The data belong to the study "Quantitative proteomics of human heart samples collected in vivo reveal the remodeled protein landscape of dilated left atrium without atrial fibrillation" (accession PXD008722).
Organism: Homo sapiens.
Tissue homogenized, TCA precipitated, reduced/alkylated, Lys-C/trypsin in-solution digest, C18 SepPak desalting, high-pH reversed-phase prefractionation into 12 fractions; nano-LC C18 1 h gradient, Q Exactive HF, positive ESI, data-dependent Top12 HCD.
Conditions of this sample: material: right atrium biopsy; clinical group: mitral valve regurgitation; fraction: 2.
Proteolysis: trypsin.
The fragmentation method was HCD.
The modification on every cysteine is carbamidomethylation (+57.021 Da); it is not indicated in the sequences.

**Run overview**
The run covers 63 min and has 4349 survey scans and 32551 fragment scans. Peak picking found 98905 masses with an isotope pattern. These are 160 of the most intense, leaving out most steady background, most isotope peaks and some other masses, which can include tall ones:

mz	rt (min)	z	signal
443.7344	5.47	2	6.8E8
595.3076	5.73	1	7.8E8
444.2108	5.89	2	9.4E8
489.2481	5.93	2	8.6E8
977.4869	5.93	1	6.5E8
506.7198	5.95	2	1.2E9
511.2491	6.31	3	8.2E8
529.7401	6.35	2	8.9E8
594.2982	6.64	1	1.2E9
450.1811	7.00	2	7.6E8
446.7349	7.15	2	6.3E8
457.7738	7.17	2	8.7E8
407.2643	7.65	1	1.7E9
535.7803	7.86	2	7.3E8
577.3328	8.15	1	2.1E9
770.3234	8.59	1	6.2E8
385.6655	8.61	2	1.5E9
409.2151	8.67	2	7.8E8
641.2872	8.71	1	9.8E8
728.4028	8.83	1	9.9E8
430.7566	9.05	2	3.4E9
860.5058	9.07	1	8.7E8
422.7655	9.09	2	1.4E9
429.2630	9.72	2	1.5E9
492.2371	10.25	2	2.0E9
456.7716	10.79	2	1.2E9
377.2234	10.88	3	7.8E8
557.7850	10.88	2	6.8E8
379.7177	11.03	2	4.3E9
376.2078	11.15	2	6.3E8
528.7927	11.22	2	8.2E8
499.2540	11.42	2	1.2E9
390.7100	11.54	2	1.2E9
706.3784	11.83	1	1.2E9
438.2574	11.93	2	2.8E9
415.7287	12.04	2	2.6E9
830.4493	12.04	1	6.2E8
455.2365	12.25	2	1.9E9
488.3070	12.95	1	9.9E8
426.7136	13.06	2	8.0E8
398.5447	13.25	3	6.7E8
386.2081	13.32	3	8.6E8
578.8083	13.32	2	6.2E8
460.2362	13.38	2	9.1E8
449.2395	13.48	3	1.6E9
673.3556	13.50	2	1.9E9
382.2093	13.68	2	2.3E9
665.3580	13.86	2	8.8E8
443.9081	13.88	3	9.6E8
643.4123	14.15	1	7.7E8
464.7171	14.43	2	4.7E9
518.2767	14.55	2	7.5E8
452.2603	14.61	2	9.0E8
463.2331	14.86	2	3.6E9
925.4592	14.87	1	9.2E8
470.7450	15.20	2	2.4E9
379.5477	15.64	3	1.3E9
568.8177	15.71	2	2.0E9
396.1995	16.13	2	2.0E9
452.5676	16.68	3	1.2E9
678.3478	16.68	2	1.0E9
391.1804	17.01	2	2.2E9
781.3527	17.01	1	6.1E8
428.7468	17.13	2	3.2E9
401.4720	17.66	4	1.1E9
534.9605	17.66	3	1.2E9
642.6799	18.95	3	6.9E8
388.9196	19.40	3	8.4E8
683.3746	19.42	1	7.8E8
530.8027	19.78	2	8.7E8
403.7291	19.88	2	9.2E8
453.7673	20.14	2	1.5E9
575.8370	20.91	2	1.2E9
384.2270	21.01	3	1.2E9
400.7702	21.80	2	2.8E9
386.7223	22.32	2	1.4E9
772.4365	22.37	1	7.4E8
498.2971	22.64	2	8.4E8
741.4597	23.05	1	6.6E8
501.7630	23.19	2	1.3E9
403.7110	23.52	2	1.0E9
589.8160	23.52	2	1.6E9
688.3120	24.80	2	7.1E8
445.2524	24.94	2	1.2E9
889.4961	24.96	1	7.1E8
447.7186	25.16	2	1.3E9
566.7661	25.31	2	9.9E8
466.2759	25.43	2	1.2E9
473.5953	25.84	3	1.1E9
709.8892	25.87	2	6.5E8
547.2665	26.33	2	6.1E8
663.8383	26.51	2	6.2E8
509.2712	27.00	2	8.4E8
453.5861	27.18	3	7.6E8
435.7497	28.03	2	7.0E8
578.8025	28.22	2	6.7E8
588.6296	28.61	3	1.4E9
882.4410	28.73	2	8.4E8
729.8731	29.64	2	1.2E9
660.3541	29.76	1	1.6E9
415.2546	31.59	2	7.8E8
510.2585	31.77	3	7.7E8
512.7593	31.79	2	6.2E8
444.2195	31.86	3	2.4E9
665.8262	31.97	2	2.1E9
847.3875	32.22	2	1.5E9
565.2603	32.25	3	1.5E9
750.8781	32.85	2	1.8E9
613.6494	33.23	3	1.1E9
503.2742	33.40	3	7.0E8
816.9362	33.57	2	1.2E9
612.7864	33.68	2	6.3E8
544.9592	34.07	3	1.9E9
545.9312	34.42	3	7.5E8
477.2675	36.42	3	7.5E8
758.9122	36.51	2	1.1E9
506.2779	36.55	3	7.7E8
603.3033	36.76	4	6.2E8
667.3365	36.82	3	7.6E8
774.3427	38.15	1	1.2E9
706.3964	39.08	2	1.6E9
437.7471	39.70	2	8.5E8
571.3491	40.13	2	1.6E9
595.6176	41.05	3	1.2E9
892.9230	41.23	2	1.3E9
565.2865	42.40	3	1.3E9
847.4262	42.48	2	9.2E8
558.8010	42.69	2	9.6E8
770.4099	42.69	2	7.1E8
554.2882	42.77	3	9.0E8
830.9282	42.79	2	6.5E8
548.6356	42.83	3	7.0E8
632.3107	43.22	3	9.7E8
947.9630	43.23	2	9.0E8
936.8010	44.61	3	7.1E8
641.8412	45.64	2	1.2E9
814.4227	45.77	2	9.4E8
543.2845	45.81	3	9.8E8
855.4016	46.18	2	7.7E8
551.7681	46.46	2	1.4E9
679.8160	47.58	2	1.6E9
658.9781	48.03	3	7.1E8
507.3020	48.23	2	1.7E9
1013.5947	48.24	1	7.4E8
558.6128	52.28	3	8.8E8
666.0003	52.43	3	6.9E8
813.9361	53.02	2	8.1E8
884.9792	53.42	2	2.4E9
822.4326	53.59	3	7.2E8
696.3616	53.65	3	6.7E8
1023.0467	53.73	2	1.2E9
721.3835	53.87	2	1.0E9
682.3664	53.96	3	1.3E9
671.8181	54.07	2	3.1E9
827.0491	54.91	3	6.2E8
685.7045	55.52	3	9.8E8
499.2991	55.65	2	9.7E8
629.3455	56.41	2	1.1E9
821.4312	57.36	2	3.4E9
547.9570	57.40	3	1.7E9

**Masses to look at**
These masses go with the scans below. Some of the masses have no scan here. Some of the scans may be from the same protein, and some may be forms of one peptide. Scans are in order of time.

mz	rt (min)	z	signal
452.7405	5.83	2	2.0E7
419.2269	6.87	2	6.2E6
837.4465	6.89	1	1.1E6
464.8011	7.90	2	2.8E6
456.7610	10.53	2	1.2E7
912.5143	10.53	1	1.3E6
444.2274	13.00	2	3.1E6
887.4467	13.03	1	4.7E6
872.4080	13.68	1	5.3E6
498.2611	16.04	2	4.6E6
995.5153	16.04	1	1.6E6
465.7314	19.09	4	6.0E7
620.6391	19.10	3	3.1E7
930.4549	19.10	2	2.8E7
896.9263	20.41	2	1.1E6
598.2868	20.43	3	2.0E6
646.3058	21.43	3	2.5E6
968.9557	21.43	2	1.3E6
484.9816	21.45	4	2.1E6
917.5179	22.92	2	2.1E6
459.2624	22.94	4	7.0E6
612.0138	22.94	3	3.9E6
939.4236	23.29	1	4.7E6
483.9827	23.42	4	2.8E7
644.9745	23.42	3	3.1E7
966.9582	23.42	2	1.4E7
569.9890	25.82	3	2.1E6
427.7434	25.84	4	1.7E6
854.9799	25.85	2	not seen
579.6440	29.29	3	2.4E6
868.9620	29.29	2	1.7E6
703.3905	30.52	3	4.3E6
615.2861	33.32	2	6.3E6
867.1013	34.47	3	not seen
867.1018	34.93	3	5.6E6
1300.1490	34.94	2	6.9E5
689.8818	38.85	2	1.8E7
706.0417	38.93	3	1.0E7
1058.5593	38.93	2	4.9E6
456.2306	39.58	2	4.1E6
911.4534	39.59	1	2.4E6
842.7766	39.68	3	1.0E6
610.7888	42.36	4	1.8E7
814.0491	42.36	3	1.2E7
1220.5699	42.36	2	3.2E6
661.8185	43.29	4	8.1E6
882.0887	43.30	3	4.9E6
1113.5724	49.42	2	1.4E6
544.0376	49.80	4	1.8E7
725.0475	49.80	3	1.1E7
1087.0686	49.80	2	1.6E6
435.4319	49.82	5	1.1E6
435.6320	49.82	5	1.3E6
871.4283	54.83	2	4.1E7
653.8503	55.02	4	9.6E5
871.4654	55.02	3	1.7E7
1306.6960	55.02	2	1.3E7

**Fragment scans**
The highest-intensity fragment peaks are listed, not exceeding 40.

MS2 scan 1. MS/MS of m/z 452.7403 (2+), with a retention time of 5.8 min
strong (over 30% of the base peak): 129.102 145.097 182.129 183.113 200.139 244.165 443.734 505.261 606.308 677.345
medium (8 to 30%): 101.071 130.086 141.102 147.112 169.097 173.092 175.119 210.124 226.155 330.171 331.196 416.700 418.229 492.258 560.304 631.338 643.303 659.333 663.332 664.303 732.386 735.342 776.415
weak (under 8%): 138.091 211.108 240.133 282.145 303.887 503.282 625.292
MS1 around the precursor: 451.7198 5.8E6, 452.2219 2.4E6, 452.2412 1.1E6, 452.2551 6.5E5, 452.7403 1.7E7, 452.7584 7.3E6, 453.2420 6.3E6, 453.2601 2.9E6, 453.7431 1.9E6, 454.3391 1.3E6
What each peak is:
147.112 y1
244.165 y2
331.196 y3
418.229 y4
505.261 y5
606.308 y6
677.345 y7
776.415 y8
129.102 y1-H2O
130.086 y1-NH3
226.155 y2-H2O
659.333 y7-H2O
330.171 y7-H2O++
210.124 b2-H2O
211.108 b2-NH3
282.145 b3-NH3
643.303 b7-H2O
101.071 a1
200.139 a2
443.734 precursor-H2O++
145.097 internal AT-CO
173.092 internal AT
Peptide call: QVATSSSPK
ID confidence: 99%
Also possible: none close

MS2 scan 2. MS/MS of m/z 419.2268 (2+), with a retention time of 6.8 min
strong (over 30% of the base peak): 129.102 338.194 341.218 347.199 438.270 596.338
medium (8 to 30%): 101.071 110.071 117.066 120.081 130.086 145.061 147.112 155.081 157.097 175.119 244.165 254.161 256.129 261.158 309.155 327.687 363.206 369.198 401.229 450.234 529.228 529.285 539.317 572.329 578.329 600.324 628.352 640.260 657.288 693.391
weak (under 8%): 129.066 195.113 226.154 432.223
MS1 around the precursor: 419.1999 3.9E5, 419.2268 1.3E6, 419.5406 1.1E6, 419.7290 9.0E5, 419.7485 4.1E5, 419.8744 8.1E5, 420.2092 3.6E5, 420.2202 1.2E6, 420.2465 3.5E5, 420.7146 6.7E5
What each peak is:
147.112 y1
244.165 y2
341.218 y3
438.270 y4
539.317 y5
596.338 y6
693.391 y7
347.199 y7++
145.061 b2
129.102 y1-H2O
130.086 y1-NH3
226.154 y2-H2O
261.158 y5-H2O++
578.329 y6-H2O
338.194 y7-H2O++
117.066 a2
155.081 internal PG
195.113 internal PP
256.129 internal PGT
450.234 internal PGTPP
Peptide call: GSPGTPPPK
ID confidence: 99%
Also possible: none close

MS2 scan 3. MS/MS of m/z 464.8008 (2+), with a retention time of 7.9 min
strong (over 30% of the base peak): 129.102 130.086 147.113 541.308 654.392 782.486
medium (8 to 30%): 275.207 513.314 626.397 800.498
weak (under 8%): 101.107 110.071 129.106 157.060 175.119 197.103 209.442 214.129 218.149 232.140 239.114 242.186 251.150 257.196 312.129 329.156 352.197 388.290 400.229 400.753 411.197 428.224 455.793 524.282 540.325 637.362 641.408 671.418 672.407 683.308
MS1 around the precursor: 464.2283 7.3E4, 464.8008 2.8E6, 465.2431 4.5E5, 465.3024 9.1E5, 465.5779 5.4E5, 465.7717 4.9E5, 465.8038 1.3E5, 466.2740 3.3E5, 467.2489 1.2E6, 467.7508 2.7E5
What each peak is:
147.113 y1
275.207 y2
388.290 y3
214.129 b2
329.156 b3
428.224 b4
541.308 b5
654.392 b6
782.486 b7
129.102 y1-H2O
130.086 y1-NH3
257.196 y2-H2O
197.103 b2-NH3
312.129 b3-NH3
411.197 b4-NH3
524.282 b5-NH3
637.362 b6-NH3
400.229 a4
513.314 a5
626.397 a6
455.793 precursor-H2O++
242.186 internal LK
101.107 K immonium
Peptide call: GRDVILKK
ID confidence: 99%
Also possible: none close

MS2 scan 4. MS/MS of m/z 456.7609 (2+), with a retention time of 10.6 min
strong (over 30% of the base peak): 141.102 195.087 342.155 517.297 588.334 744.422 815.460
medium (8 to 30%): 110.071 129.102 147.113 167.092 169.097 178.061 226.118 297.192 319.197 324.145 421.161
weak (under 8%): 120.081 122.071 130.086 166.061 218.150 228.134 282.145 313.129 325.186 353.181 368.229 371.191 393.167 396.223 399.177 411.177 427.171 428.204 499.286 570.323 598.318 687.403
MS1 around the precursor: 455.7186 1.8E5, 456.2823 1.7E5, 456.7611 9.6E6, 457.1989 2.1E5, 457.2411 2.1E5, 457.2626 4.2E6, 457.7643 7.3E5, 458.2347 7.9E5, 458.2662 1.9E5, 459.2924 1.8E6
What each peak is:
147.113 y1
218.150 y2
319.197 y3
517.297 y5
588.334 y6
687.403 y7
744.422 y8
815.460 y9
169.097 b2
226.118 b3
325.186 b4
396.223 b5
129.102 y1-H2O
130.086 y1-NH3
499.286 y5-H2O
570.323 y6-H2O
141.102 a2
297.192 a4
368.229 a5
228.134 internal AGV
371.191 internal APTT
Peptide call: PAGVAPTTAK
ID confidence: 99%
Also possible: none close

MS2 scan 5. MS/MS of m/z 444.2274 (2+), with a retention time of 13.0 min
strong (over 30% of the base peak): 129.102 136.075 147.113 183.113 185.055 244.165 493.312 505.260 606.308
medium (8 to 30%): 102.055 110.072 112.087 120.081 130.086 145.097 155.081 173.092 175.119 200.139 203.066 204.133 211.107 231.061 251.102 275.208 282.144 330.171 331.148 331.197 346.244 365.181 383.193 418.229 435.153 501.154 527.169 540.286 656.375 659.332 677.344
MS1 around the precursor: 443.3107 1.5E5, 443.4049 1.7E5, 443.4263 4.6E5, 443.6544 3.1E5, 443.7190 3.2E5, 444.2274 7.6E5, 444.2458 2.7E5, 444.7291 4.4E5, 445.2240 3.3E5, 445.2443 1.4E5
Against scan 1, this peptide measures about 17.03 Da lighter. Recurring here: scan 1's y1, y2, y3, y4, y5, y6 and y7.
What each peak is:
147.113 y1
244.165 y2
331.197 y3
418.229 y4
505.260 y5
606.308 y6
677.344 y7
211.107 b2
282.144 b3
383.193 b4
129.102 y1-H2O
130.086 y1-NH3
659.332 y7-H2O
330.171 y7-H2O++
365.181 b4-H2O
183.113 a2
145.097 internal AT-CO
155.081 internal AT-H2O
173.092 internal AT
Peptide call: [-17.0265]-QVATSSSPK
ID confidence: 99%
Also possible: none close

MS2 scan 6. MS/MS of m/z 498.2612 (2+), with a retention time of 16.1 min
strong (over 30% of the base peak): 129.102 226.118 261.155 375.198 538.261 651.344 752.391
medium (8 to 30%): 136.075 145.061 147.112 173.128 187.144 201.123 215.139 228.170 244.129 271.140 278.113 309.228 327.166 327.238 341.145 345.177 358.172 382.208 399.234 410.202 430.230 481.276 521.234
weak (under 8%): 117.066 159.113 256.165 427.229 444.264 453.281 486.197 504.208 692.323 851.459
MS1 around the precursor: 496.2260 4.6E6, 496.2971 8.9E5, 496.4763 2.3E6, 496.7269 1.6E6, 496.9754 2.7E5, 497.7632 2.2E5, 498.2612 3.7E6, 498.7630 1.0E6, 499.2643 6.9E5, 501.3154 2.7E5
What each peak is:
147.112 y1
261.155 y2
375.198 y3
538.261 y4
651.344 y5
752.391 y6
851.459 y7
145.061 b2
244.129 b3
345.177 b4
129.102 y1-H2O
358.172 y3-NH3
521.234 y4-NH3
226.118 b3-H2O
327.166 b4-H2O
117.066 a2
173.128 internal VT-CO
187.144 internal TI-CO
201.123 internal VT
215.139 internal TI
278.113 internal YN
136.075 Y immonium
Peptide call: GSVTIYNNK
ID confidence: 99%
Also possible: none close

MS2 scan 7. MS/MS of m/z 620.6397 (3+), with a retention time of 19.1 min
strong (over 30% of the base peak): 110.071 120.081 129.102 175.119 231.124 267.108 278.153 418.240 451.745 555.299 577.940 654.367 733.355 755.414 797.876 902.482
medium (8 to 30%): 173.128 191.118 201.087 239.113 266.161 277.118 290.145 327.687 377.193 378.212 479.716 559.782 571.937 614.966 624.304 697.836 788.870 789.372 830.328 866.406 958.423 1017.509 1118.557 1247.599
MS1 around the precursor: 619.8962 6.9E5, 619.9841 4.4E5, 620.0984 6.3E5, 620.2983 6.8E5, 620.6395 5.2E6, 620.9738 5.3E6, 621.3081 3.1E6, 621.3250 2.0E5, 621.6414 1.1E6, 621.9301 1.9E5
What each peak is:
175.119 y1
290.145 y2
418.240 y3
555.299 y4
278.153 y4++
654.367 y5
327.687 y5++
755.414 y6
378.212 y6++
902.482 y7
451.745 y7++
1017.509 y8
1118.557 y9
559.782 y9++
1247.599 y10
624.304 y10++
697.836 y11++
733.355 y12++
797.876 y13++
866.406 y14++
577.940 y14+++
266.161 b2
958.423 b8
479.716 b8++
788.870 y13-H2O++
377.193 b3-H2O
614.966 precursor-NH3+++
201.087 internal EA
239.113 internal HE-CO
267.108 internal HE
277.118 internal FE
110.071 H immonium
120.081 F immonium
789.372 y13-H2O++ iso1
Peptide call: KHEAFETDFTVHKDR
ID confidence: 99%
Also possible: none close

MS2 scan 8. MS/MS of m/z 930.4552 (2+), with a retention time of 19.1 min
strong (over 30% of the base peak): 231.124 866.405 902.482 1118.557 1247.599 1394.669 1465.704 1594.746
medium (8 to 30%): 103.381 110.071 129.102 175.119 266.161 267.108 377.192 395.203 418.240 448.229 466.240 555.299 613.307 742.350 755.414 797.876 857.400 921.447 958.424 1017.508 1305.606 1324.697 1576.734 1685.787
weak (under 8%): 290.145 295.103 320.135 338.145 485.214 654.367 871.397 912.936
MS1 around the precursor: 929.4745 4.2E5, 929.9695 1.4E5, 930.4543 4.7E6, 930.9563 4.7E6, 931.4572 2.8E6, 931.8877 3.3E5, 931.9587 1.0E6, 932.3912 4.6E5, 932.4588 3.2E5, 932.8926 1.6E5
The same neutral mass as scan 7, at another charge and at about the same time. Shared peaks include scan 7's y5, y6, y7, y8, y9, y10, y13++ and y14++.
What each peak is:
175.119 y1
290.145 y2
418.240 y3
555.299 y4
654.367 y5
755.414 y6
902.482 y7
1017.508 y8
1118.557 y9
1247.599 y10
1394.669 y11
1465.704 y12
1594.746 y13
797.876 y13++
866.405 y14++
266.161 b2
395.203 b3
466.240 b4
613.307 b5
742.350 b6
958.424 b8
1305.606 b11
1685.787 b14
1576.734 y13-H2O
857.400 y14-H2O++
377.192 b3-H2O
448.229 b4-H2O
921.447 precursor-H2O++
267.108 internal HE
320.135 internal HEA-H2O
338.145 internal HEA
485.214 internal HEAF
110.071 H immonium
Peptide call: KHEAFETDFTVHKDR
ID confidence: 99%
Also possible: none close

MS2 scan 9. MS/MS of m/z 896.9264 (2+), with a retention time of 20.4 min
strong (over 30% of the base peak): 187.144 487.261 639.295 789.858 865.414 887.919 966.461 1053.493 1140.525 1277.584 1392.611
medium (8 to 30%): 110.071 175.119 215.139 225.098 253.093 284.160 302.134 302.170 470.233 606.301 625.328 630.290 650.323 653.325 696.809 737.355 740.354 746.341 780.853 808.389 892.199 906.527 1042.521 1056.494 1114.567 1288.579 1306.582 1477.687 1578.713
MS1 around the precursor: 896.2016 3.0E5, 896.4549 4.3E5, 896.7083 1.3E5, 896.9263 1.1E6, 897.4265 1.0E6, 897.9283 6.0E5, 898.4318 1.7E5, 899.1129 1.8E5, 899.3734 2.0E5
What each peak is:
175.119 y1
487.261 y4
650.323 y5
737.355 y6
808.389 y7
865.414 y8
966.461 y9
1053.493 y10
1140.525 y11
1277.584 y12
639.295 y12++
1392.611 y13
696.809 y13++
746.341 y14++
1578.713 y15
789.858 y15++
215.139 b2
302.170 b3
653.325 b6
740.354 b7
1056.494 b11
1306.582 b13
470.233 y4-NH3
630.290 y12-H2O++
780.853 y15-H2O++
284.160 b3-H2O
1288.579 b13-H2O
187.144 a2
625.328 a6
887.919 precursor-H2O++
225.098 internal HS
253.093 internal DH
302.134 internal SVD
110.071 H immonium
Peptide call: TISVDHSSTGASYPSQR
ID confidence: 99%
Also possible: none close

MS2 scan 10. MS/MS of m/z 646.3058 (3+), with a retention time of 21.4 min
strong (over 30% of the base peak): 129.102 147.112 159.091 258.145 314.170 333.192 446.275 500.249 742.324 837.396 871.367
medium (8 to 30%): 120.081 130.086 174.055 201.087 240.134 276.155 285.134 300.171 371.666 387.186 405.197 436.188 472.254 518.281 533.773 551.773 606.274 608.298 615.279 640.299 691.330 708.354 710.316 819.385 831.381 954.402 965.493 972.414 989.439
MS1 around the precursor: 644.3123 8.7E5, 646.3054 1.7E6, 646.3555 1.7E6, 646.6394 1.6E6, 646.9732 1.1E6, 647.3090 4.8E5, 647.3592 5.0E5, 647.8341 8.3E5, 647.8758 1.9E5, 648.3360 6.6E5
What each peak is:
147.112 y1
276.155 y2
405.197 y3
518.281 y4
708.354 y5
837.396 y6
965.493 y7
533.773 y8++
691.330 y11++
285.134 b2
742.324 b6
371.666 b6++
871.367 b7
436.188 b7++
972.414 b8
615.279 b10++
710.316 b11++
831.381 b13++
129.102 y1-H2O
130.086 y1-NH3
258.145 y2-H2O
387.186 y3-H2O
819.385 y6-H2O
954.402 b8-H2O
606.274 b10-H2O++
640.299 precursor-H2O+++
120.081 F immonium
159.091 W immonium
Peptide call: FHRDADETKEW[+3.9949]IEEK
ID confidence: 90%
Also possible: none close

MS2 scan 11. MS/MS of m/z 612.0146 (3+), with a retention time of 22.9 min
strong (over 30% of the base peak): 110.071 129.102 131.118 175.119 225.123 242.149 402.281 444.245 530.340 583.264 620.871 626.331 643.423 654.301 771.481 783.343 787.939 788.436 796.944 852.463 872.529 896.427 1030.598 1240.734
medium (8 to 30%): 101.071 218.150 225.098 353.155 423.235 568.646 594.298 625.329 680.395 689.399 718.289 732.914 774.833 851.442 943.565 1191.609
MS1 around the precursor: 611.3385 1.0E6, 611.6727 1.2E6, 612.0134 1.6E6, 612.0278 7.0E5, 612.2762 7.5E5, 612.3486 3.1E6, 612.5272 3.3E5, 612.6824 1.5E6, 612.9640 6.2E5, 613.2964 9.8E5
What each peak is:
175.119 y1
402.281 y3
530.340 y4
643.423 y5
771.481 y6
872.529 y7
943.565 y8
1030.598 y9
1240.734 y11
620.871 y11++
689.399 y12++
732.914 y13++
796.944 y14++
242.149 b2
594.298 b5
1191.609 b11
680.395 y12-H2O++
787.939 y14-H2O++
788.436 y14-NH3++
852.463 y15-NH3++
225.123 b2-NH3
225.098 internal SH
353.155 internal QSH
101.071 Q immonium
110.071 H immonium
Peptide call: LQQSHPLSATQIQVKR
ID confidence: 99%
Also possible: none close

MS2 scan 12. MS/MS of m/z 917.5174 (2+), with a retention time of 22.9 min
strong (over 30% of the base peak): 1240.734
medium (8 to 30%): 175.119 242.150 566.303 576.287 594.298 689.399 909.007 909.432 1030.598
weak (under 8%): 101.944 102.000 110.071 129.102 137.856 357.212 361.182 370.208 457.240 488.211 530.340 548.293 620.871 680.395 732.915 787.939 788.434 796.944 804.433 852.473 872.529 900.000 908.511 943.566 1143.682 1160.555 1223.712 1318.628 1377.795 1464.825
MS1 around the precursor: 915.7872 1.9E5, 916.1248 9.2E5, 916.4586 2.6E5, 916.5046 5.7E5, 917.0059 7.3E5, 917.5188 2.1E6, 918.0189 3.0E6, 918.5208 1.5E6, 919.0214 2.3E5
Same neutral mass as scan 11, in a different charge state and at about the same time. The peaks in common include scan 11's y7, y8, y9, y11, y11++, y12++, y13++ and y14++.
What each peak is:
175.119 y1
530.340 y4
872.529 y7
943.566 y8
1030.598 y9
1143.682 y10
1240.734 y11
620.871 y11++
1377.795 y12
689.399 y12++
1464.825 y13
732.915 y13++
796.944 y14++
242.150 b2
370.208 b3
457.240 b4
594.298 b5
804.433 b7
1223.712 y11-NH3
680.395 y12-H2O++
787.939 y14-H2O++
788.434 y14-NH3++
576.287 b5-H2O
566.303 a5
908.511 precursor-H2O++
909.007 precursor-NH3++
110.071 H immonium
Peptide call: LQQSHPLSATQIQVKR
ID confidence: 99%
Also possible: none close

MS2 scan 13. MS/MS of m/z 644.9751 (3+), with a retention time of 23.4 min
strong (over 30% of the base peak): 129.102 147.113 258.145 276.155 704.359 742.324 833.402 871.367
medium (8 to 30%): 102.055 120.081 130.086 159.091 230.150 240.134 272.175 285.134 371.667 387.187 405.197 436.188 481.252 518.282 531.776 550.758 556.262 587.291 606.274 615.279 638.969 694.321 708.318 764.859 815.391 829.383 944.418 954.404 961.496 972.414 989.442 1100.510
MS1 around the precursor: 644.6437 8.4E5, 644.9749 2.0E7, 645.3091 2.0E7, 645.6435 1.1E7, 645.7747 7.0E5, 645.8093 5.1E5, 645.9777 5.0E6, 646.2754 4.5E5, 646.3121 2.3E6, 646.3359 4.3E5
Against scan 10, the neutral mass is about 3.99 Da lighter. The peaks in common include that scan's b7, b7++, b8, b10++, y1, y2, y3 and y4. Moved by the same mass, divided by the ion's charge: that scan's b11++ to 708.318, b13++ to 829.383, y5 to 704.359, y6 to 833.402, y7 to 961.496.
What each peak is:
147.113 y1
276.155 y2
405.197 y3
518.282 y4
704.359 y5
833.402 y6
961.496 y7
481.252 y7++
531.776 y8++
285.134 b2
556.262 b4
742.324 b6
371.667 b6++
871.367 b7
436.188 b7++
972.414 b8
1100.510 b9
550.758 b9++
615.279 b10++
708.318 b11++
764.859 b12++
829.383 b13++
129.102 y1-H2O
130.086 y1-NH3
258.145 y2-H2O
387.187 y3-H2O
815.391 y6-H2O
587.291 y9-H2O++
954.404 b8-H2O
606.274 b10-H2O++
944.418 a8
638.969 precursor-H2O+++
230.150 internal TK
102.055 E immonium
120.081 F immonium
159.091 W immonium
Peptide call: FHRDADETKEWIEEK
ID confidence: 99%
Also possible: none close

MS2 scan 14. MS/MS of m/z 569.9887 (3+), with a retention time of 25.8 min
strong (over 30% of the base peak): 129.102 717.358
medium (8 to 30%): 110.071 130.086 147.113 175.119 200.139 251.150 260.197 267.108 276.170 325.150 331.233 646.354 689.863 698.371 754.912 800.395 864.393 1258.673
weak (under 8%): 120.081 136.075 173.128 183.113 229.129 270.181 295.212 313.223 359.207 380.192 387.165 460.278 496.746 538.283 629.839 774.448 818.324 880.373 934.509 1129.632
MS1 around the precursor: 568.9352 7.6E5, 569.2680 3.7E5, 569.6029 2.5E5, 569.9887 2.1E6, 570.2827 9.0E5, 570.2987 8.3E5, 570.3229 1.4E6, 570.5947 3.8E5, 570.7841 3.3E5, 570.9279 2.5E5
What each peak is:
147.113 y1
260.197 y2
331.233 y3
460.278 y4
646.354 y5
774.448 y6
1129.632 y9
1258.673 y10
629.839 y10++
698.371 y11++
754.912 y12++
200.139 b2
313.223 b3
934.509 b8
129.102 y1-H2O
130.086 y1-NH3
689.863 y11-NH3++
183.113 b2-NH3
295.212 b3-H2O
251.150 internal LH
267.108 internal HE
380.192 internal LHE
387.165 internal WEA
110.071 H immonium
Peptide call: AKLHELNQKWEALK
ID confidence: 99%
Also possible: none close

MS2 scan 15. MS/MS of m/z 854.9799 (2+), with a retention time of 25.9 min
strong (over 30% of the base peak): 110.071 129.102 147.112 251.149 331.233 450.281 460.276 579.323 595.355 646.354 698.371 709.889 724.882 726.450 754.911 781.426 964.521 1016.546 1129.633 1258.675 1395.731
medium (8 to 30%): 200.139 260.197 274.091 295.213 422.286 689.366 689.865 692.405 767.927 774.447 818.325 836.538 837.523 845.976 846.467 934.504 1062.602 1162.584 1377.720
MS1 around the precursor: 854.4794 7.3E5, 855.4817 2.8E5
What each peak is:
147.112 y1
260.197 y2
331.233 y3
460.276 y4
646.354 y5
774.447 y6
1016.546 y8
1129.633 y9
1258.675 y10
1395.731 y11
698.371 y11++
754.911 y12++
200.139 b2
450.281 b4
579.323 b5
692.405 b6
934.504 b8
1062.602 b9
1377.720 b11
689.366 b11++
724.882 b12++
781.426 b13++
129.102 y1-H2O
295.213 b3-H2O
422.286 a4
251.149 internal LH
110.071 H immonium
689.865 b11++ iso1
Peptide call: AKLHELNQKWEALK via the M+1 peak
ID confidence: 99%
Also possible: none close

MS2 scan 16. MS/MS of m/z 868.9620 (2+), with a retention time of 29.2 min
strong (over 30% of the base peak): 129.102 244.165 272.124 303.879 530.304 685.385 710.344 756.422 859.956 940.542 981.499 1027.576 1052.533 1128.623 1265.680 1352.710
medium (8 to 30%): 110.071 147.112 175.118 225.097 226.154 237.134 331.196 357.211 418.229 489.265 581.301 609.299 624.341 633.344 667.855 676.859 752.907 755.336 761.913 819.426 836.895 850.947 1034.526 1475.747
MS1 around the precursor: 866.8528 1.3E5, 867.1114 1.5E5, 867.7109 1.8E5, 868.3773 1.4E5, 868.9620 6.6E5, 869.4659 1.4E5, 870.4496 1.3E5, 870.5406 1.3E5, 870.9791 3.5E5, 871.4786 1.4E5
What each peak is:
147.112 y1
244.165 y2
331.196 y3
418.229 y4
489.265 y5
685.385 y7
756.422 y8
940.542 y10
1027.576 y11
1128.623 y12
1265.680 y13
633.344 y13++
1352.710 y14
676.859 y14++
761.913 y16++
819.426 y17++
272.124 b3
609.299 b6
710.344 b7
981.499 b10
1052.533 b11
129.102 y1-H2O
226.154 y2-H2O
624.341 y13-H2O++
667.855 y14-H2O++
752.907 y16-H2O++
1034.526 b11-H2O
1475.747 b16-H2O
581.301 a6
859.956 precursor-H2O++
225.097 internal SH
110.071 H immonium
Peptide call: VDGISHTSALAPVASSPK
ID confidence: 99%
Also possible: none close

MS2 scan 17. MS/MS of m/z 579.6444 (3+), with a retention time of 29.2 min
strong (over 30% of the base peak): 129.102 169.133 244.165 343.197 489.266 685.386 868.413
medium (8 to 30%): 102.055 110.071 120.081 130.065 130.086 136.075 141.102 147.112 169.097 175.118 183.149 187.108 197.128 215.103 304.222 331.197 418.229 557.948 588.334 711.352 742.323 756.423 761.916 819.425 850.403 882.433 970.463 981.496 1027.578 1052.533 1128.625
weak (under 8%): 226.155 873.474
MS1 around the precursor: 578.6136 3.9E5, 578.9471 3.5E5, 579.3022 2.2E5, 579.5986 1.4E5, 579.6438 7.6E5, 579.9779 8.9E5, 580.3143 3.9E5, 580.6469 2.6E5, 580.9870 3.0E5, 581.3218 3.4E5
Same neutral mass as scan 16, at another charge and at about the same time. Shared peaks include that scan's y4, y5, y7, y8, y11, y12, y16++ and y17++.
What each peak is:
147.112 y1
244.165 y2
331.197 y3
418.229 y4
489.266 y5
588.334 y6
685.386 y7
343.197 y7++
756.423 y8
1027.578 y11
1128.625 y12
761.916 y16++
819.425 y17++
215.103 b2
868.413 b9
981.496 b10
1052.533 b11
129.102 y1-H2O
130.086 y1-NH3
226.155 y2-H2O
850.403 b9-H2O
187.108 a2
141.102 internal AP-CO
169.097 internal AP
169.133 internal PV-CO
197.128 internal PV
110.071 H immonium
Peptide call: VDGISHTSALAPVASSPK
ID confidence: 99%
Also possible: none close

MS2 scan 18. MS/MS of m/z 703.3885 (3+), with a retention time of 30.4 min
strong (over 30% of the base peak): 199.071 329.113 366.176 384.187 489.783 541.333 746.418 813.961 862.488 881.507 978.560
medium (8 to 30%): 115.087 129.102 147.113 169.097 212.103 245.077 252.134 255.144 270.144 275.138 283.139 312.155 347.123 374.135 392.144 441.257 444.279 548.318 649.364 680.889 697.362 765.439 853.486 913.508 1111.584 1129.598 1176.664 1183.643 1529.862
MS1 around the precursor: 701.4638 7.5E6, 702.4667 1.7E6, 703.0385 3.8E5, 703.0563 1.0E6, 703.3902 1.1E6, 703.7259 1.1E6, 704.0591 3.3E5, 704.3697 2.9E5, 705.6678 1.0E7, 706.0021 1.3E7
What each peak is:
147.113 y1
444.279 y4
541.333 y5
881.507 y9
441.257 y9++
978.560 y10
489.783 y10++
1176.664 y12
1529.862 y16
765.439 y16++
813.961 y17++
862.488 y18++
212.103 b3
283.139 b4
384.187 b5
1129.598 b13
129.102 y1-H2O
853.486 y18-H2O++
366.176 b5-H2O
1111.584 b13-H2O
255.144 a4
169.097 internal PA
252.134 internal PAT-H2O
270.144 internal PAT
548.318 internal PPPKGA
Peptide call: GGPATPPPKGAPTPPAATPPSLK via the M+1 peak
ID confidence: 99%
Also possible: none close

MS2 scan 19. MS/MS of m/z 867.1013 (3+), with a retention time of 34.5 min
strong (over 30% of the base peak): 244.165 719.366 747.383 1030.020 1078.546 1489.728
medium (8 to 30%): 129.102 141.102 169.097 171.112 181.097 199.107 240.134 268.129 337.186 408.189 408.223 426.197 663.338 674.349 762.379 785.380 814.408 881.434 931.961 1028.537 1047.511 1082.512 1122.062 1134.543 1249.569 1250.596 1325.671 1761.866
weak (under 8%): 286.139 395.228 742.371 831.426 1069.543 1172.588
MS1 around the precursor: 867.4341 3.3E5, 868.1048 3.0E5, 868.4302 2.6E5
What each peak is:
408.189 y3
762.379 y7
1047.511 y10
1134.543 y11
1249.569 y12
1761.866 y17
881.434 y17++
931.961 y18++
1030.020 y20++
1078.546 y21++
1122.062 y22++
1172.588 y23++
814.408 y24+++
129.102 y1-H2O
1069.543 y21-H2O++
426.197 b5-H2O
719.366 b8-H2O
141.102 internal PA-CO
169.097 internal PA
171.112 internal TP-CO
181.097 internal TP-H2O
199.107 internal TP
268.129 internal PTS-H2O
286.139 internal PTS
395.228 internal PPVT
Peptide call: GTPTSPPVTPSSLKDSPTSPASVTCK
ID confidence: 90%
Also possible: none close

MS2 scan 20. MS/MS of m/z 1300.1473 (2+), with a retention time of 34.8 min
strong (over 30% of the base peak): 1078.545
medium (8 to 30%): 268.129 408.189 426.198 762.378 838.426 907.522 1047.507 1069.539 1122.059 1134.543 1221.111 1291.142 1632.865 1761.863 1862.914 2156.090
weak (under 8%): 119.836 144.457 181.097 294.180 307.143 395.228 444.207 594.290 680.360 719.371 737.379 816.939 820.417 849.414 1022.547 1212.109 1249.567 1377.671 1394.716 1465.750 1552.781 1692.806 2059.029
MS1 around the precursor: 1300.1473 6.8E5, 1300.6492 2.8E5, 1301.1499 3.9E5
Same neutral mass as scan 19, in a different charge state and at about the same time. Shared peaks include scan 19's y3, y7, y10, y11, y12, y17, y21++ and y22++.
What each peak is:
307.143 y2
408.189 y3
594.290 y5
762.378 y7
849.414 y8
1047.507 y10
1134.543 y11
1249.567 y12
1377.671 y13
1761.863 y17
1862.914 y18
2059.029 y20
2156.090 y21
1078.545 y21++
1122.059 y22++
1221.111 y24++
444.207 b5
737.379 b8
838.426 b9
1465.750 b15
1552.781 b16
1069.539 y21-H2O++
1212.109 y24-H2O++
426.198 b5-H2O
719.371 b8-H2O
820.417 b9-H2O
1291.142 precursor-H2O++
294.180 internal PPV
395.228 internal PPVT
Peptide call: GTPTSPPVTPSSLKDSPTSPASVTCK
ID confidence: 99%
Also possible: none close

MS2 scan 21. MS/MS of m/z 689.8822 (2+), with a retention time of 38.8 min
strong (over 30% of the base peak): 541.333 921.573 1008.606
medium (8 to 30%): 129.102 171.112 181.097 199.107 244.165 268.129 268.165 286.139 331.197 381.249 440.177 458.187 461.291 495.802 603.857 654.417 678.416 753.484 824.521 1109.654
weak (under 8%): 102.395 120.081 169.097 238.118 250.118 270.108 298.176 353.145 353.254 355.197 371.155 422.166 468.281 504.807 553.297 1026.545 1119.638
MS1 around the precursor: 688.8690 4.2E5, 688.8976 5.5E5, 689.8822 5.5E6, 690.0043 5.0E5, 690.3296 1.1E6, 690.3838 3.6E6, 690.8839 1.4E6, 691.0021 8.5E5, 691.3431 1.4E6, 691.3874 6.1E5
What each peak is:
244.165 y2
331.197 y3
541.333 y5
654.417 y6
753.484 y7
824.521 y8
921.573 y9
461.291 y9++
1008.606 y10
504.807 y10++
1109.654 y11
603.857 y12++
270.108 b3
371.155 b4
458.187 b5
129.102 y1-H2O
495.802 y10-H2O++
353.145 b4-H2O
440.177 b5-H2O
169.097 internal PA
171.112 internal AV
181.097 internal PT-H2O
199.107 internal PT
268.129 internal PTS-H2O
268.165 internal PAV
286.139 internal PTS
298.176 internal PLS
355.197 internal SPAV
381.249 internal PAVI
553.297 internal PTSPAV
Peptide call: GDPTSPAVIPLSPK
ID confidence: 99%
Also possible: none close

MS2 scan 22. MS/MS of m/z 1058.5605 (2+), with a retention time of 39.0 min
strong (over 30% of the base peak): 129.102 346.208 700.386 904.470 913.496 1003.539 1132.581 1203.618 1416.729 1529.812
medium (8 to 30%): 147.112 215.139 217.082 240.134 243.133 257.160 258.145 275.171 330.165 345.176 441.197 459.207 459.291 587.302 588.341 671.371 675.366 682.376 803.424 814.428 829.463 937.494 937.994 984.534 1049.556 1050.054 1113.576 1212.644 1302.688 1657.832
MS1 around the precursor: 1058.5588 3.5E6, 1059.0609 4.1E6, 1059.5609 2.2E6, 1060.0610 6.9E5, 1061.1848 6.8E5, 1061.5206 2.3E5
What each peak is:
147.112 y1
275.171 y2
346.208 y3
459.291 y4
675.366 y6
803.424 y7
904.470 y8
1003.539 y9
1132.581 y10
1203.618 y11
1302.688 y12
1416.729 y13
1529.812 y14
829.463 y15++
937.494 y17++
243.133 b2
330.165 b3
459.207 b4
587.302 b5
700.386 b6
814.428 b7
913.496 b8
984.534 b9
1113.576 b10
1212.644 b11
1657.832 b15
129.102 y1-H2O
257.160 y2-H2O
258.145 y2-NH3
441.197 b4-H2O
682.376 b6-H2O
215.139 a2
1049.556 precursor-H2O++
217.082 internal ES
345.176 internal SEK
937.994 y17++ iso1
Peptide call: LESEKLNVAEVTQSEIAQK
ID confidence: 99%
Also possible: none close

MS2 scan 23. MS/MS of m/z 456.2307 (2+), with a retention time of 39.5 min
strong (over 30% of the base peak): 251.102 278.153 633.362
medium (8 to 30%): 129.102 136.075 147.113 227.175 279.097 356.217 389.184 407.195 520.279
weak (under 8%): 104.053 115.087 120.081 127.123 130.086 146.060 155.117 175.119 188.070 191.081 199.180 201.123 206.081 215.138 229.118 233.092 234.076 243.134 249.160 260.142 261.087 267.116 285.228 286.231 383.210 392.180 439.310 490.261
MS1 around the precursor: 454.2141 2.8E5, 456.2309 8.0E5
What each peak is:
147.113 y1
278.153 y2
407.195 y3
520.279 y4
633.362 y5
279.097 b2
392.180 b3
129.102 y1-H2O
130.086 y1-NH3
260.142 y2-H2O
389.184 y3-H2O
261.087 b2-H2O
251.102 a2
199.180 internal LL-CO
215.138 internal LE-CO
227.175 internal LL
243.134 internal LE
356.217 internal LLE
104.053 M immonium
136.075 Y immonium
Peptide call: DYLLEMK
ID confidence: 99%
Also possible: none close

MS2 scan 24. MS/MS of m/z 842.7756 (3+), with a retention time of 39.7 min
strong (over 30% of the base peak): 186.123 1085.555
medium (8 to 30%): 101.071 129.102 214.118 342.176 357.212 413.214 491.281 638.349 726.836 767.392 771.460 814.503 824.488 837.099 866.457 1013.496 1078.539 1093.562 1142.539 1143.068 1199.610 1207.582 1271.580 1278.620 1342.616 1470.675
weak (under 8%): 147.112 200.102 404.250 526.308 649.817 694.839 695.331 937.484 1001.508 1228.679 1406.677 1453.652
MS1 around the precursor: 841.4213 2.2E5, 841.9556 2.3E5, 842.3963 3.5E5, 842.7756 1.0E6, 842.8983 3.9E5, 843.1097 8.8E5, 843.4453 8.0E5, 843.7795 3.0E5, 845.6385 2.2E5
What each peak is:
1228.679 y11
937.484 y17++
1001.508 y18++
1085.555 y20++
1143.068 y21++
1199.610 y22++
357.212 b3
649.817 b12++
837.099 precursor-NH3+++
101.071 Q immonium
Peptide call: KLDPAQSASREN[+0.9840]LLEEQGSIALR
ID confidence: 40%
Also possible: none close

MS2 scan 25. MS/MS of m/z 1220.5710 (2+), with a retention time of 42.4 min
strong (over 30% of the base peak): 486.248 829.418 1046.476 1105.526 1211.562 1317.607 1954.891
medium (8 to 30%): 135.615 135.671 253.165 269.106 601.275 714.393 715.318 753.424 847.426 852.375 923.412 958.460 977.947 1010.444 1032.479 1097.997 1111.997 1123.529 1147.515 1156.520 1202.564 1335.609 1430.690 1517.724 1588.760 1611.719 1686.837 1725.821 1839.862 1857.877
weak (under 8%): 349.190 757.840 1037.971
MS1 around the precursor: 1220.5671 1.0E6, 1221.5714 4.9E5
What each peak is:
349.190 y3
486.248 y4
601.275 y5
715.318 y6
852.375 y7
923.412 y8
1010.444 y9
1123.529 y10
1335.609 y12
1611.719 y14
714.393 b6
829.418 b7
958.460 b8
1105.526 b9
1317.607 b11
1430.690 b12
1517.724 b13
1588.760 b14
1725.821 b15
1839.862 b16
1954.891 b17
977.947 b17++
1046.476 b18++
1111.997 b19++
1147.515 b20++
253.165 b2-NH3
1037.971 b18-NH3++
1211.562 precursor-H2O++
269.106 internal HM
Peptide call: LRFPAEDEFPDLSAHNN[+0.9840]HMAK
ID confidence: 99%
Also possible: none close

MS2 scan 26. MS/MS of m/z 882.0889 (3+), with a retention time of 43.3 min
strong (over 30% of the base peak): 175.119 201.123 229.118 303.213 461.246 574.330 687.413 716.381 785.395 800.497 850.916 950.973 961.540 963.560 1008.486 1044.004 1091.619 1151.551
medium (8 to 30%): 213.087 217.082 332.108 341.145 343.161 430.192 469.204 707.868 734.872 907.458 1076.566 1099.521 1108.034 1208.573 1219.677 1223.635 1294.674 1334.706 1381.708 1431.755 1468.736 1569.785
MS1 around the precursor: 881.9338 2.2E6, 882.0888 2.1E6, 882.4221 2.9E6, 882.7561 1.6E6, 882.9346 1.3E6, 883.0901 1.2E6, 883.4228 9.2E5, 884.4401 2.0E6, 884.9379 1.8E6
What each peak is:
175.119 y1
303.213 y2
961.540 y8
1076.566 y9
1223.635 y10
1294.674 y11
1381.708 y12
1468.736 y13
734.872 y13++
1569.785 y14
785.395 y14++
850.916 y15++
907.458 y16++
950.973 y17++
1008.486 y18++
1044.004 y19++
1108.034 y20++
1151.551 y21++
1208.573 y22++
229.118 b2
343.161 b3
430.192 b4
1099.521 y20-NH3++
201.123 a2
Peptide call: DLNSQADSLMTSSAFDTSQVKDKR
ID confidence: 99%
Also possible: none close
Probably mixed in: SEDPDQQYLILNTAR, 2+, precursor 881.93. Ions: b2 217.082, b3 332.108, y4 461.246, y5 574.330, y6 687.413, y7 800.497, y8 963.560, y9 1091.619, y10 1219.677, y11 1334.706, y12 1431.755

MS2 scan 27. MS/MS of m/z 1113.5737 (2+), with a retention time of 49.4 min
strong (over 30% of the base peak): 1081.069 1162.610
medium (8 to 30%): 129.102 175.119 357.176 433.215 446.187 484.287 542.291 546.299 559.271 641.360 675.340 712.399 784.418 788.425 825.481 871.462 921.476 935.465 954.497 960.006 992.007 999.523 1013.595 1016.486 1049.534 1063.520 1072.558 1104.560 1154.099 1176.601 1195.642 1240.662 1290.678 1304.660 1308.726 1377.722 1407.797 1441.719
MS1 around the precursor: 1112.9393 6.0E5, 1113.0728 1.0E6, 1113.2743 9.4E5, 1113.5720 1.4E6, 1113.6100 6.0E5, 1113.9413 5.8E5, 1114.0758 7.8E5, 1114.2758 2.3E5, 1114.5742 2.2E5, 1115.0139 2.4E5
What each peak is:
175.119 y1
433.215 y4
546.299 y5
675.340 y6
788.425 y7
935.465 y8
1063.520 y9
1176.601 y10
1304.660 y11
1441.719 y12
992.007 y17++
357.176 b3
784.418 b7
921.476 b8
1049.534 b9
1162.610 b10
1290.678 b11
871.462 y8-CH4SO
999.523 y9-CH4SO
1240.662 y11-CH4SO
1377.722 y12-CH4SO
960.006 y17-CH4SO++
1081.069 precursor-CH4SO++
1104.560 precursor-NH3++
Peptide call: IENLSNLHQLQM[+15.9949]LELGSNR via the M+1 peak
ID confidence: 99%
Also possible: none close

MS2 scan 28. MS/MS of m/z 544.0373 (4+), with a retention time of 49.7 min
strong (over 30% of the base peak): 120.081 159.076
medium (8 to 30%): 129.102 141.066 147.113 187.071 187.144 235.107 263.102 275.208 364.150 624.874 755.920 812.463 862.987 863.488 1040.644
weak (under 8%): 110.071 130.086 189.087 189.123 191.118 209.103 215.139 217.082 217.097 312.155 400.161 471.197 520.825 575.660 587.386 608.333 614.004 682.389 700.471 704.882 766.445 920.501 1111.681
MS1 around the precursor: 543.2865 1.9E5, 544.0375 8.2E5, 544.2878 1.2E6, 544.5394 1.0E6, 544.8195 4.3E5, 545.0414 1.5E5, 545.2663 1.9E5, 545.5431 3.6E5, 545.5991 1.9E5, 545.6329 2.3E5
What each peak is:
147.113 y1
275.208 y2
587.386 y5
700.471 y6
1040.644 y9
520.825 y9++
1111.681 y10
624.874 y11++
682.389 y12++
755.920 y13++
812.463 y14++
862.987 y15++
575.660 y15+++
920.501 y16++
614.004 y16+++
187.071 b2
129.102 y1-H2O
130.086 y1-NH3
159.076 a2
187.144 internal TL-CO
189.087 internal DT-CO
209.103 internal HA
215.139 internal TL
217.082 internal DT
235.107 internal FD-CO
263.102 internal FD
364.150 internal FDT
400.161 internal FDH
471.197 internal FDHA
110.071 H immonium
120.081 F immonium
863.488 y15++ iso1
Peptide call: DAFDTLFDHAPDKLNVVKK
ID confidence: 99%
Also possible: none close

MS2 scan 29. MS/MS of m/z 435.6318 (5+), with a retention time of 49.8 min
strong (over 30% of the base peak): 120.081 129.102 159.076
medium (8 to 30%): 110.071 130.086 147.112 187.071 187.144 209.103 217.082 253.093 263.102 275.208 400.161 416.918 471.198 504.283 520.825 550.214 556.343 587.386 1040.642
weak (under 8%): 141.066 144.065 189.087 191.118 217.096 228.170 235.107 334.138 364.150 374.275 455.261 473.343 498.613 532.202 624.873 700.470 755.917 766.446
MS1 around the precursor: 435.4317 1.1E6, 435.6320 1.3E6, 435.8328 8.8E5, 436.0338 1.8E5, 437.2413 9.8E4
What each peak is:
147.112 y1
275.208 y2
374.275 y3
473.343 y4
587.386 y5
700.470 y6
1040.642 y9
520.825 y9++
556.343 y10++
624.873 y11++
416.918 y11+++
455.261 y12+++
755.917 y13++
504.283 y13+++
187.071 b2
334.138 b3
550.214 b5
129.102 y1-H2O
130.086 y1-NH3
532.202 b5-H2O
159.076 a2
189.087 internal DT-CO
209.103 internal HA
217.082 internal DT
228.170 internal VK
235.107 internal FD-CO
253.093 internal DH
263.102 internal FD
364.150 internal FDT
400.161 internal FDH
471.198 internal FDHA
110.071 H immonium
120.081 F immonium
Peptide call: DAFDTLFDHAPDKLNVVKK via the M+1 peak
ID confidence: 99%
Also possible: none close

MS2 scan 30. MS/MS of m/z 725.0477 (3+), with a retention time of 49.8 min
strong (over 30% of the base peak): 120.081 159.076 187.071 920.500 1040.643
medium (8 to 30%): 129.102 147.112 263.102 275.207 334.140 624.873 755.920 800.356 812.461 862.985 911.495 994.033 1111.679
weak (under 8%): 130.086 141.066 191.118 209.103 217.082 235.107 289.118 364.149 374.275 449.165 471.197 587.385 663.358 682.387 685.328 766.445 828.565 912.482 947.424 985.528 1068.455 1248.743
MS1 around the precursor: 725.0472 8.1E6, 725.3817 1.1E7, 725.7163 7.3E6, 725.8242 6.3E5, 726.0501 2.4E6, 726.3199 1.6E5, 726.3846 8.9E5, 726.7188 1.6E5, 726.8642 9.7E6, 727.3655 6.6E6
Same neutral mass as scan 28, in a different charge state and at about the same time. The peaks in common include scan 28's y9, y10, y11++, y12++, y13++, y14++, y15++ and y16++.
What each peak is:
147.112 y1
275.207 y2
374.275 y3
587.385 y5
828.565 y7
1040.643 y9
1111.679 y10
1248.743 y11
624.873 y11++
682.387 y12++
755.920 y13++
812.461 y14++
862.985 y15++
920.500 y16++
994.033 y17++
187.071 b2
334.140 b3
449.165 b4
129.102 y1-H2O
130.086 y1-NH3
911.495 y16-H2O++
985.528 y17-NH3++
159.076 a2
209.103 internal HA
217.082 internal DT
235.107 internal FD-CO
263.102 internal FD
364.149 internal FDT
471.197 internal FDHA
120.081 F immonium
Peptide call: DAFDTLFDHAPDKLNVVKK
ID confidence: 99%
Also possible: none close

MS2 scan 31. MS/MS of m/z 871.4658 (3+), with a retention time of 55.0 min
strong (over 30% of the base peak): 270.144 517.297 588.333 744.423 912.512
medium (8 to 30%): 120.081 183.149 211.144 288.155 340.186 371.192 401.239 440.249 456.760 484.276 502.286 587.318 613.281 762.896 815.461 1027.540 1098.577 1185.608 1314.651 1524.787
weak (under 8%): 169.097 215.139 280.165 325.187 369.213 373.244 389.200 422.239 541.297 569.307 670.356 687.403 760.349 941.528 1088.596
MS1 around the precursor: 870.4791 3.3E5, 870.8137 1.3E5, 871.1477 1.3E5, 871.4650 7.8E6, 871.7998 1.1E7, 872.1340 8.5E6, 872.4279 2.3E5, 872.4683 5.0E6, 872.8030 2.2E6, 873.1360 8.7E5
Against scan 4, this peptide measures about 1699.87 Da heavier. The peaks in common include scan 4's y5, y6, y7, y8 and y9.
What each peak is:
517.297 y5
588.333 y6
687.403 y7
744.423 y8
815.461 y9
912.512 y10
456.760 y10++
1027.540 y11
1098.577 y12
1185.608 y13
1314.651 y14
1524.787 y16
762.896 y16++
288.155 b3
401.239 b4
502.286 b5
941.528 b10
1088.596 b11
270.144 b3-H2O
484.276 b5-H2O
373.244 a4
169.097 internal PA
183.149 internal PL-CO
211.144 internal PL
215.139 internal IT
325.187 internal PAGV
340.186 internal PLE
369.213 internal PTVA
371.192 internal APTT
440.249 internal PTVAA
587.318 internal PTVAAF
613.281 internal PLESAD
120.081 F immonium
Peptide call: SSLITPTVAAFPLESADPAGVAPTTAK
ID confidence: 99%
Also possible: none close

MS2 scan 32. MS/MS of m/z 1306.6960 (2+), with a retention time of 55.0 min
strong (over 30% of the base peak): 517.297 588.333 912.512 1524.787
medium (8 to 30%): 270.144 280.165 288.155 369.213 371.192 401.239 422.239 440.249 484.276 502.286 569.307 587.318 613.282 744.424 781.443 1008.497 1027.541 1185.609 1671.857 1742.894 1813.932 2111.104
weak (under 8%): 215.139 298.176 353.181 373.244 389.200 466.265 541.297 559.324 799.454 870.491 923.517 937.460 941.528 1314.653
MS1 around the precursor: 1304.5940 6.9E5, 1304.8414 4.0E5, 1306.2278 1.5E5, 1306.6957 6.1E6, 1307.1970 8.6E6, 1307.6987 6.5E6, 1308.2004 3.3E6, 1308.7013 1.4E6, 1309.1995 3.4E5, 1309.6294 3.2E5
Same neutral mass as scan 31, in a different charge state and at about the same time. Shared peaks include that scan's y5, y6, y8, y10, y11, y13, y14 and y16.
What each peak is:
517.297 y5
588.333 y6
744.424 y8
912.512 y10
1027.541 y11
1185.609 y13
1314.653 y14
1524.787 y16
1671.857 y17
1742.894 y18
1813.932 y19
2111.104 y22
288.155 b3
401.239 b4
502.286 b5
799.454 b8
870.491 b9
941.528 b10
270.144 b3-H2O
484.276 b5-H2O
781.443 b8-H2O
923.517 b10-H2O
373.244 a4
215.139 internal IT
280.165 internal PTV-H2O
298.176 internal PTV
369.213 internal PTVA
371.192 internal APTT
440.249 internal PTVAA
587.318 internal PTVAAF
613.282 internal PLESAD
Peptide call: SSLITPTVAAFPLESADPAGVAPTTAK
ID confidence: 99%
Also possible: none close

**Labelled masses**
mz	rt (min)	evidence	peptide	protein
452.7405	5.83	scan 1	QVATSSSPK	NACA
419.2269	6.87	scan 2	GSPGTPPPK	NACA
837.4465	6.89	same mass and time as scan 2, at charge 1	GSPGTPPPK	NACA
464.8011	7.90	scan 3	GRDVILKK	NCAM1
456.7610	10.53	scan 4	PAGVAPTTAK	NACA
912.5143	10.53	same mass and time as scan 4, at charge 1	PAGVAPTTAK	NACA
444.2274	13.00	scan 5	[-17.0265]-QVATSSSPK	NACA
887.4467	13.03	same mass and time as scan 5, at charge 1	[-17.0265]-QVATSSSPK	NACA
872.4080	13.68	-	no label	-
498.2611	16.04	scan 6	GSVTIYNNK	ABCA8
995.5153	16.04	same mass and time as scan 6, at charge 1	GSVTIYNNK	ABCA8
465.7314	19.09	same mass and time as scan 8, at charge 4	KHEAFETDFTVHKDR	SPTAN1
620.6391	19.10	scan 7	KHEAFETDFTVHKDR	SPTAN1
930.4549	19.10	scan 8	KHEAFETDFTVHKDR	SPTAN1
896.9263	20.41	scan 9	TISVDHSSTGASYPSQR	NACA
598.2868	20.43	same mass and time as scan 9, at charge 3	TISVDHSSTGASYPSQR	NACA
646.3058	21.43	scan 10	FHRDADETKEW[+3.9949]IEEK	SPTAN1
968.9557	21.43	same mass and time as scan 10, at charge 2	FHRDADETKEW[+3.9949]IEEK	SPTAN1
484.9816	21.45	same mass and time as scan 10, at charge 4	FHRDADETKEW[+3.9949]IEEK	SPTAN1
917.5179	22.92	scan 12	LQQSHPLSATQIQVKR	SPTAN1
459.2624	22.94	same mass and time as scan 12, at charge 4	LQQSHPLSATQIQVKR	SPTAN1
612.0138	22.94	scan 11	LQQSHPLSATQIQVKR	SPTAN1
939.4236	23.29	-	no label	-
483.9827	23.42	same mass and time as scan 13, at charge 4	FHRDADETKEWIEEK	SPTAN1
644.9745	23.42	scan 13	FHRDADETKEWIEEK	SPTAN1
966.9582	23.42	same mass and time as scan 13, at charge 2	FHRDADETKEWIEEK	SPTAN1
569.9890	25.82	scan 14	AKLHELNQKWEALK	SPTAN1
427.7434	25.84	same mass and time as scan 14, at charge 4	AKLHELNQKWEALK	SPTAN1
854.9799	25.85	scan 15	AKLHELNQKWEALK via the M+1 peak	SPTAN1
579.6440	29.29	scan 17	VDGISHTSALAPVASSPK	NACA
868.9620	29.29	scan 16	VDGISHTSALAPVASSPK	NACA
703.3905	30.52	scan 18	GGPATPPPKGAPTPPAATPPSLK via the M+1 peak	NACA
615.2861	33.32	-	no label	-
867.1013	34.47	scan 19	GTPTSPPVTPSSLKDSPTSPASVTCK	NACA
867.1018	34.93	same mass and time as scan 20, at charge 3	GTPTSPPVTPSSLKDSPTSPASVTCK	NACA
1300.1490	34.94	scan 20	GTPTSPPVTPSSLKDSPTSPASVTCK	NACA
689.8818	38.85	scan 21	GDPTSPAVIPLSPK	NACA
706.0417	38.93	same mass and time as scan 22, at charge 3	LESEKLNVAEVTQSEIAQK	PARVA
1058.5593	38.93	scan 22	LESEKLNVAEVTQSEIAQK	PARVA
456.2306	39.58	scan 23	DYLLEMK	ABCA8 (or a close relative)
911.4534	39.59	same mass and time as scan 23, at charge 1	DYLLEMK	ABCA8 (or a close relative)
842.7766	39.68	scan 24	KLDPAQSASREN[+0.9840]LLEEQGSIALR (only a guess)	SPTAN1, if the peptide is right
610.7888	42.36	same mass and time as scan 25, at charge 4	LRFPAEDEFPDLSAHNN[+0.9840]HMAK	CKB
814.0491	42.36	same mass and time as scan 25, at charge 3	LRFPAEDEFPDLSAHNN[+0.9840]HMAK	CKB
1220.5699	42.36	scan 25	LRFPAEDEFPDLSAHNN[+0.9840]HMAK	CKB
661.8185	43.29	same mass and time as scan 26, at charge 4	DLNSQADSLMTSSAFDTSQVKDKR	SPTAN1
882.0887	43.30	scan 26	DLNSQADSLMTSSAFDTSQVKDKR	SPTAN1
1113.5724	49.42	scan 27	IENLSNLHQLQM[+15.9949]LELGSNR via the M+1 peak	PPP1R7
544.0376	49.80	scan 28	DAFDTLFDHAPDKLNVVKK	PARVA
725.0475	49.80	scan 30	DAFDTLFDHAPDKLNVVKK	PARVA
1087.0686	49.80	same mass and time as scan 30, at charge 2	DAFDTLFDHAPDKLNVVKK	PARVA
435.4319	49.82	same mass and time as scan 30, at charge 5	DAFDTLFDHAPDKLNVVKK	PARVA
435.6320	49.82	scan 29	DAFDTLFDHAPDKLNVVKK via the M+1 peak	PARVA
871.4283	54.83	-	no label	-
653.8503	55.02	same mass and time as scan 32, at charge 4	SSLITPTVAAFPLESADPAGVAPTTAK	NACA
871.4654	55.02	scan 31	SSLITPTVAAFPLESADPAGVAPTTAK	NACA
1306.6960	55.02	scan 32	SSLITPTVAAFPLESADPAGVAPTTAK	NACA

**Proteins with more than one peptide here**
- Scans 1, 2, 4, 5, 9, 16, 17, 18, 19, 20, 21, 31 and 32: 9 peptides of Nascent polypeptide-associated complex subunit alpha, muscle-specific form (NACA, E9PAV3). These scans cover residues 338-354, 638-664, 751-768, 1253-1275, 1322-1330, 1400-1413, 1483-1491 and 1635-1660 of its 2078 residues.
- Scans 6 and 23: 2 peptides of ABC-type organic anion transporter ABCA8 (ABCA8, O94911). These scans cover residues 538-546 and 1512-1518 of its 1621 residues. 1 of the peptides could also come from a close relative.
- Scans 7, 8, 10, 11, 12, 13, 14, 15 and 26: 5 peptides of Spectrin alpha chain, non-erythrocytic 1 (SPTAN1, Q13813). These scans cover residues 321-336, 863-876, 1238-1252, 1716-1739 and 1911-1925 of its 2472 residues. Scan 24 may belong here too.
- Scans 22, 28, 29 and 30: 2 peptides of Alpha-parvin (PARVA, Q9NVD7). These scans cover residues 136-154 and 248-266 of its 372 residues.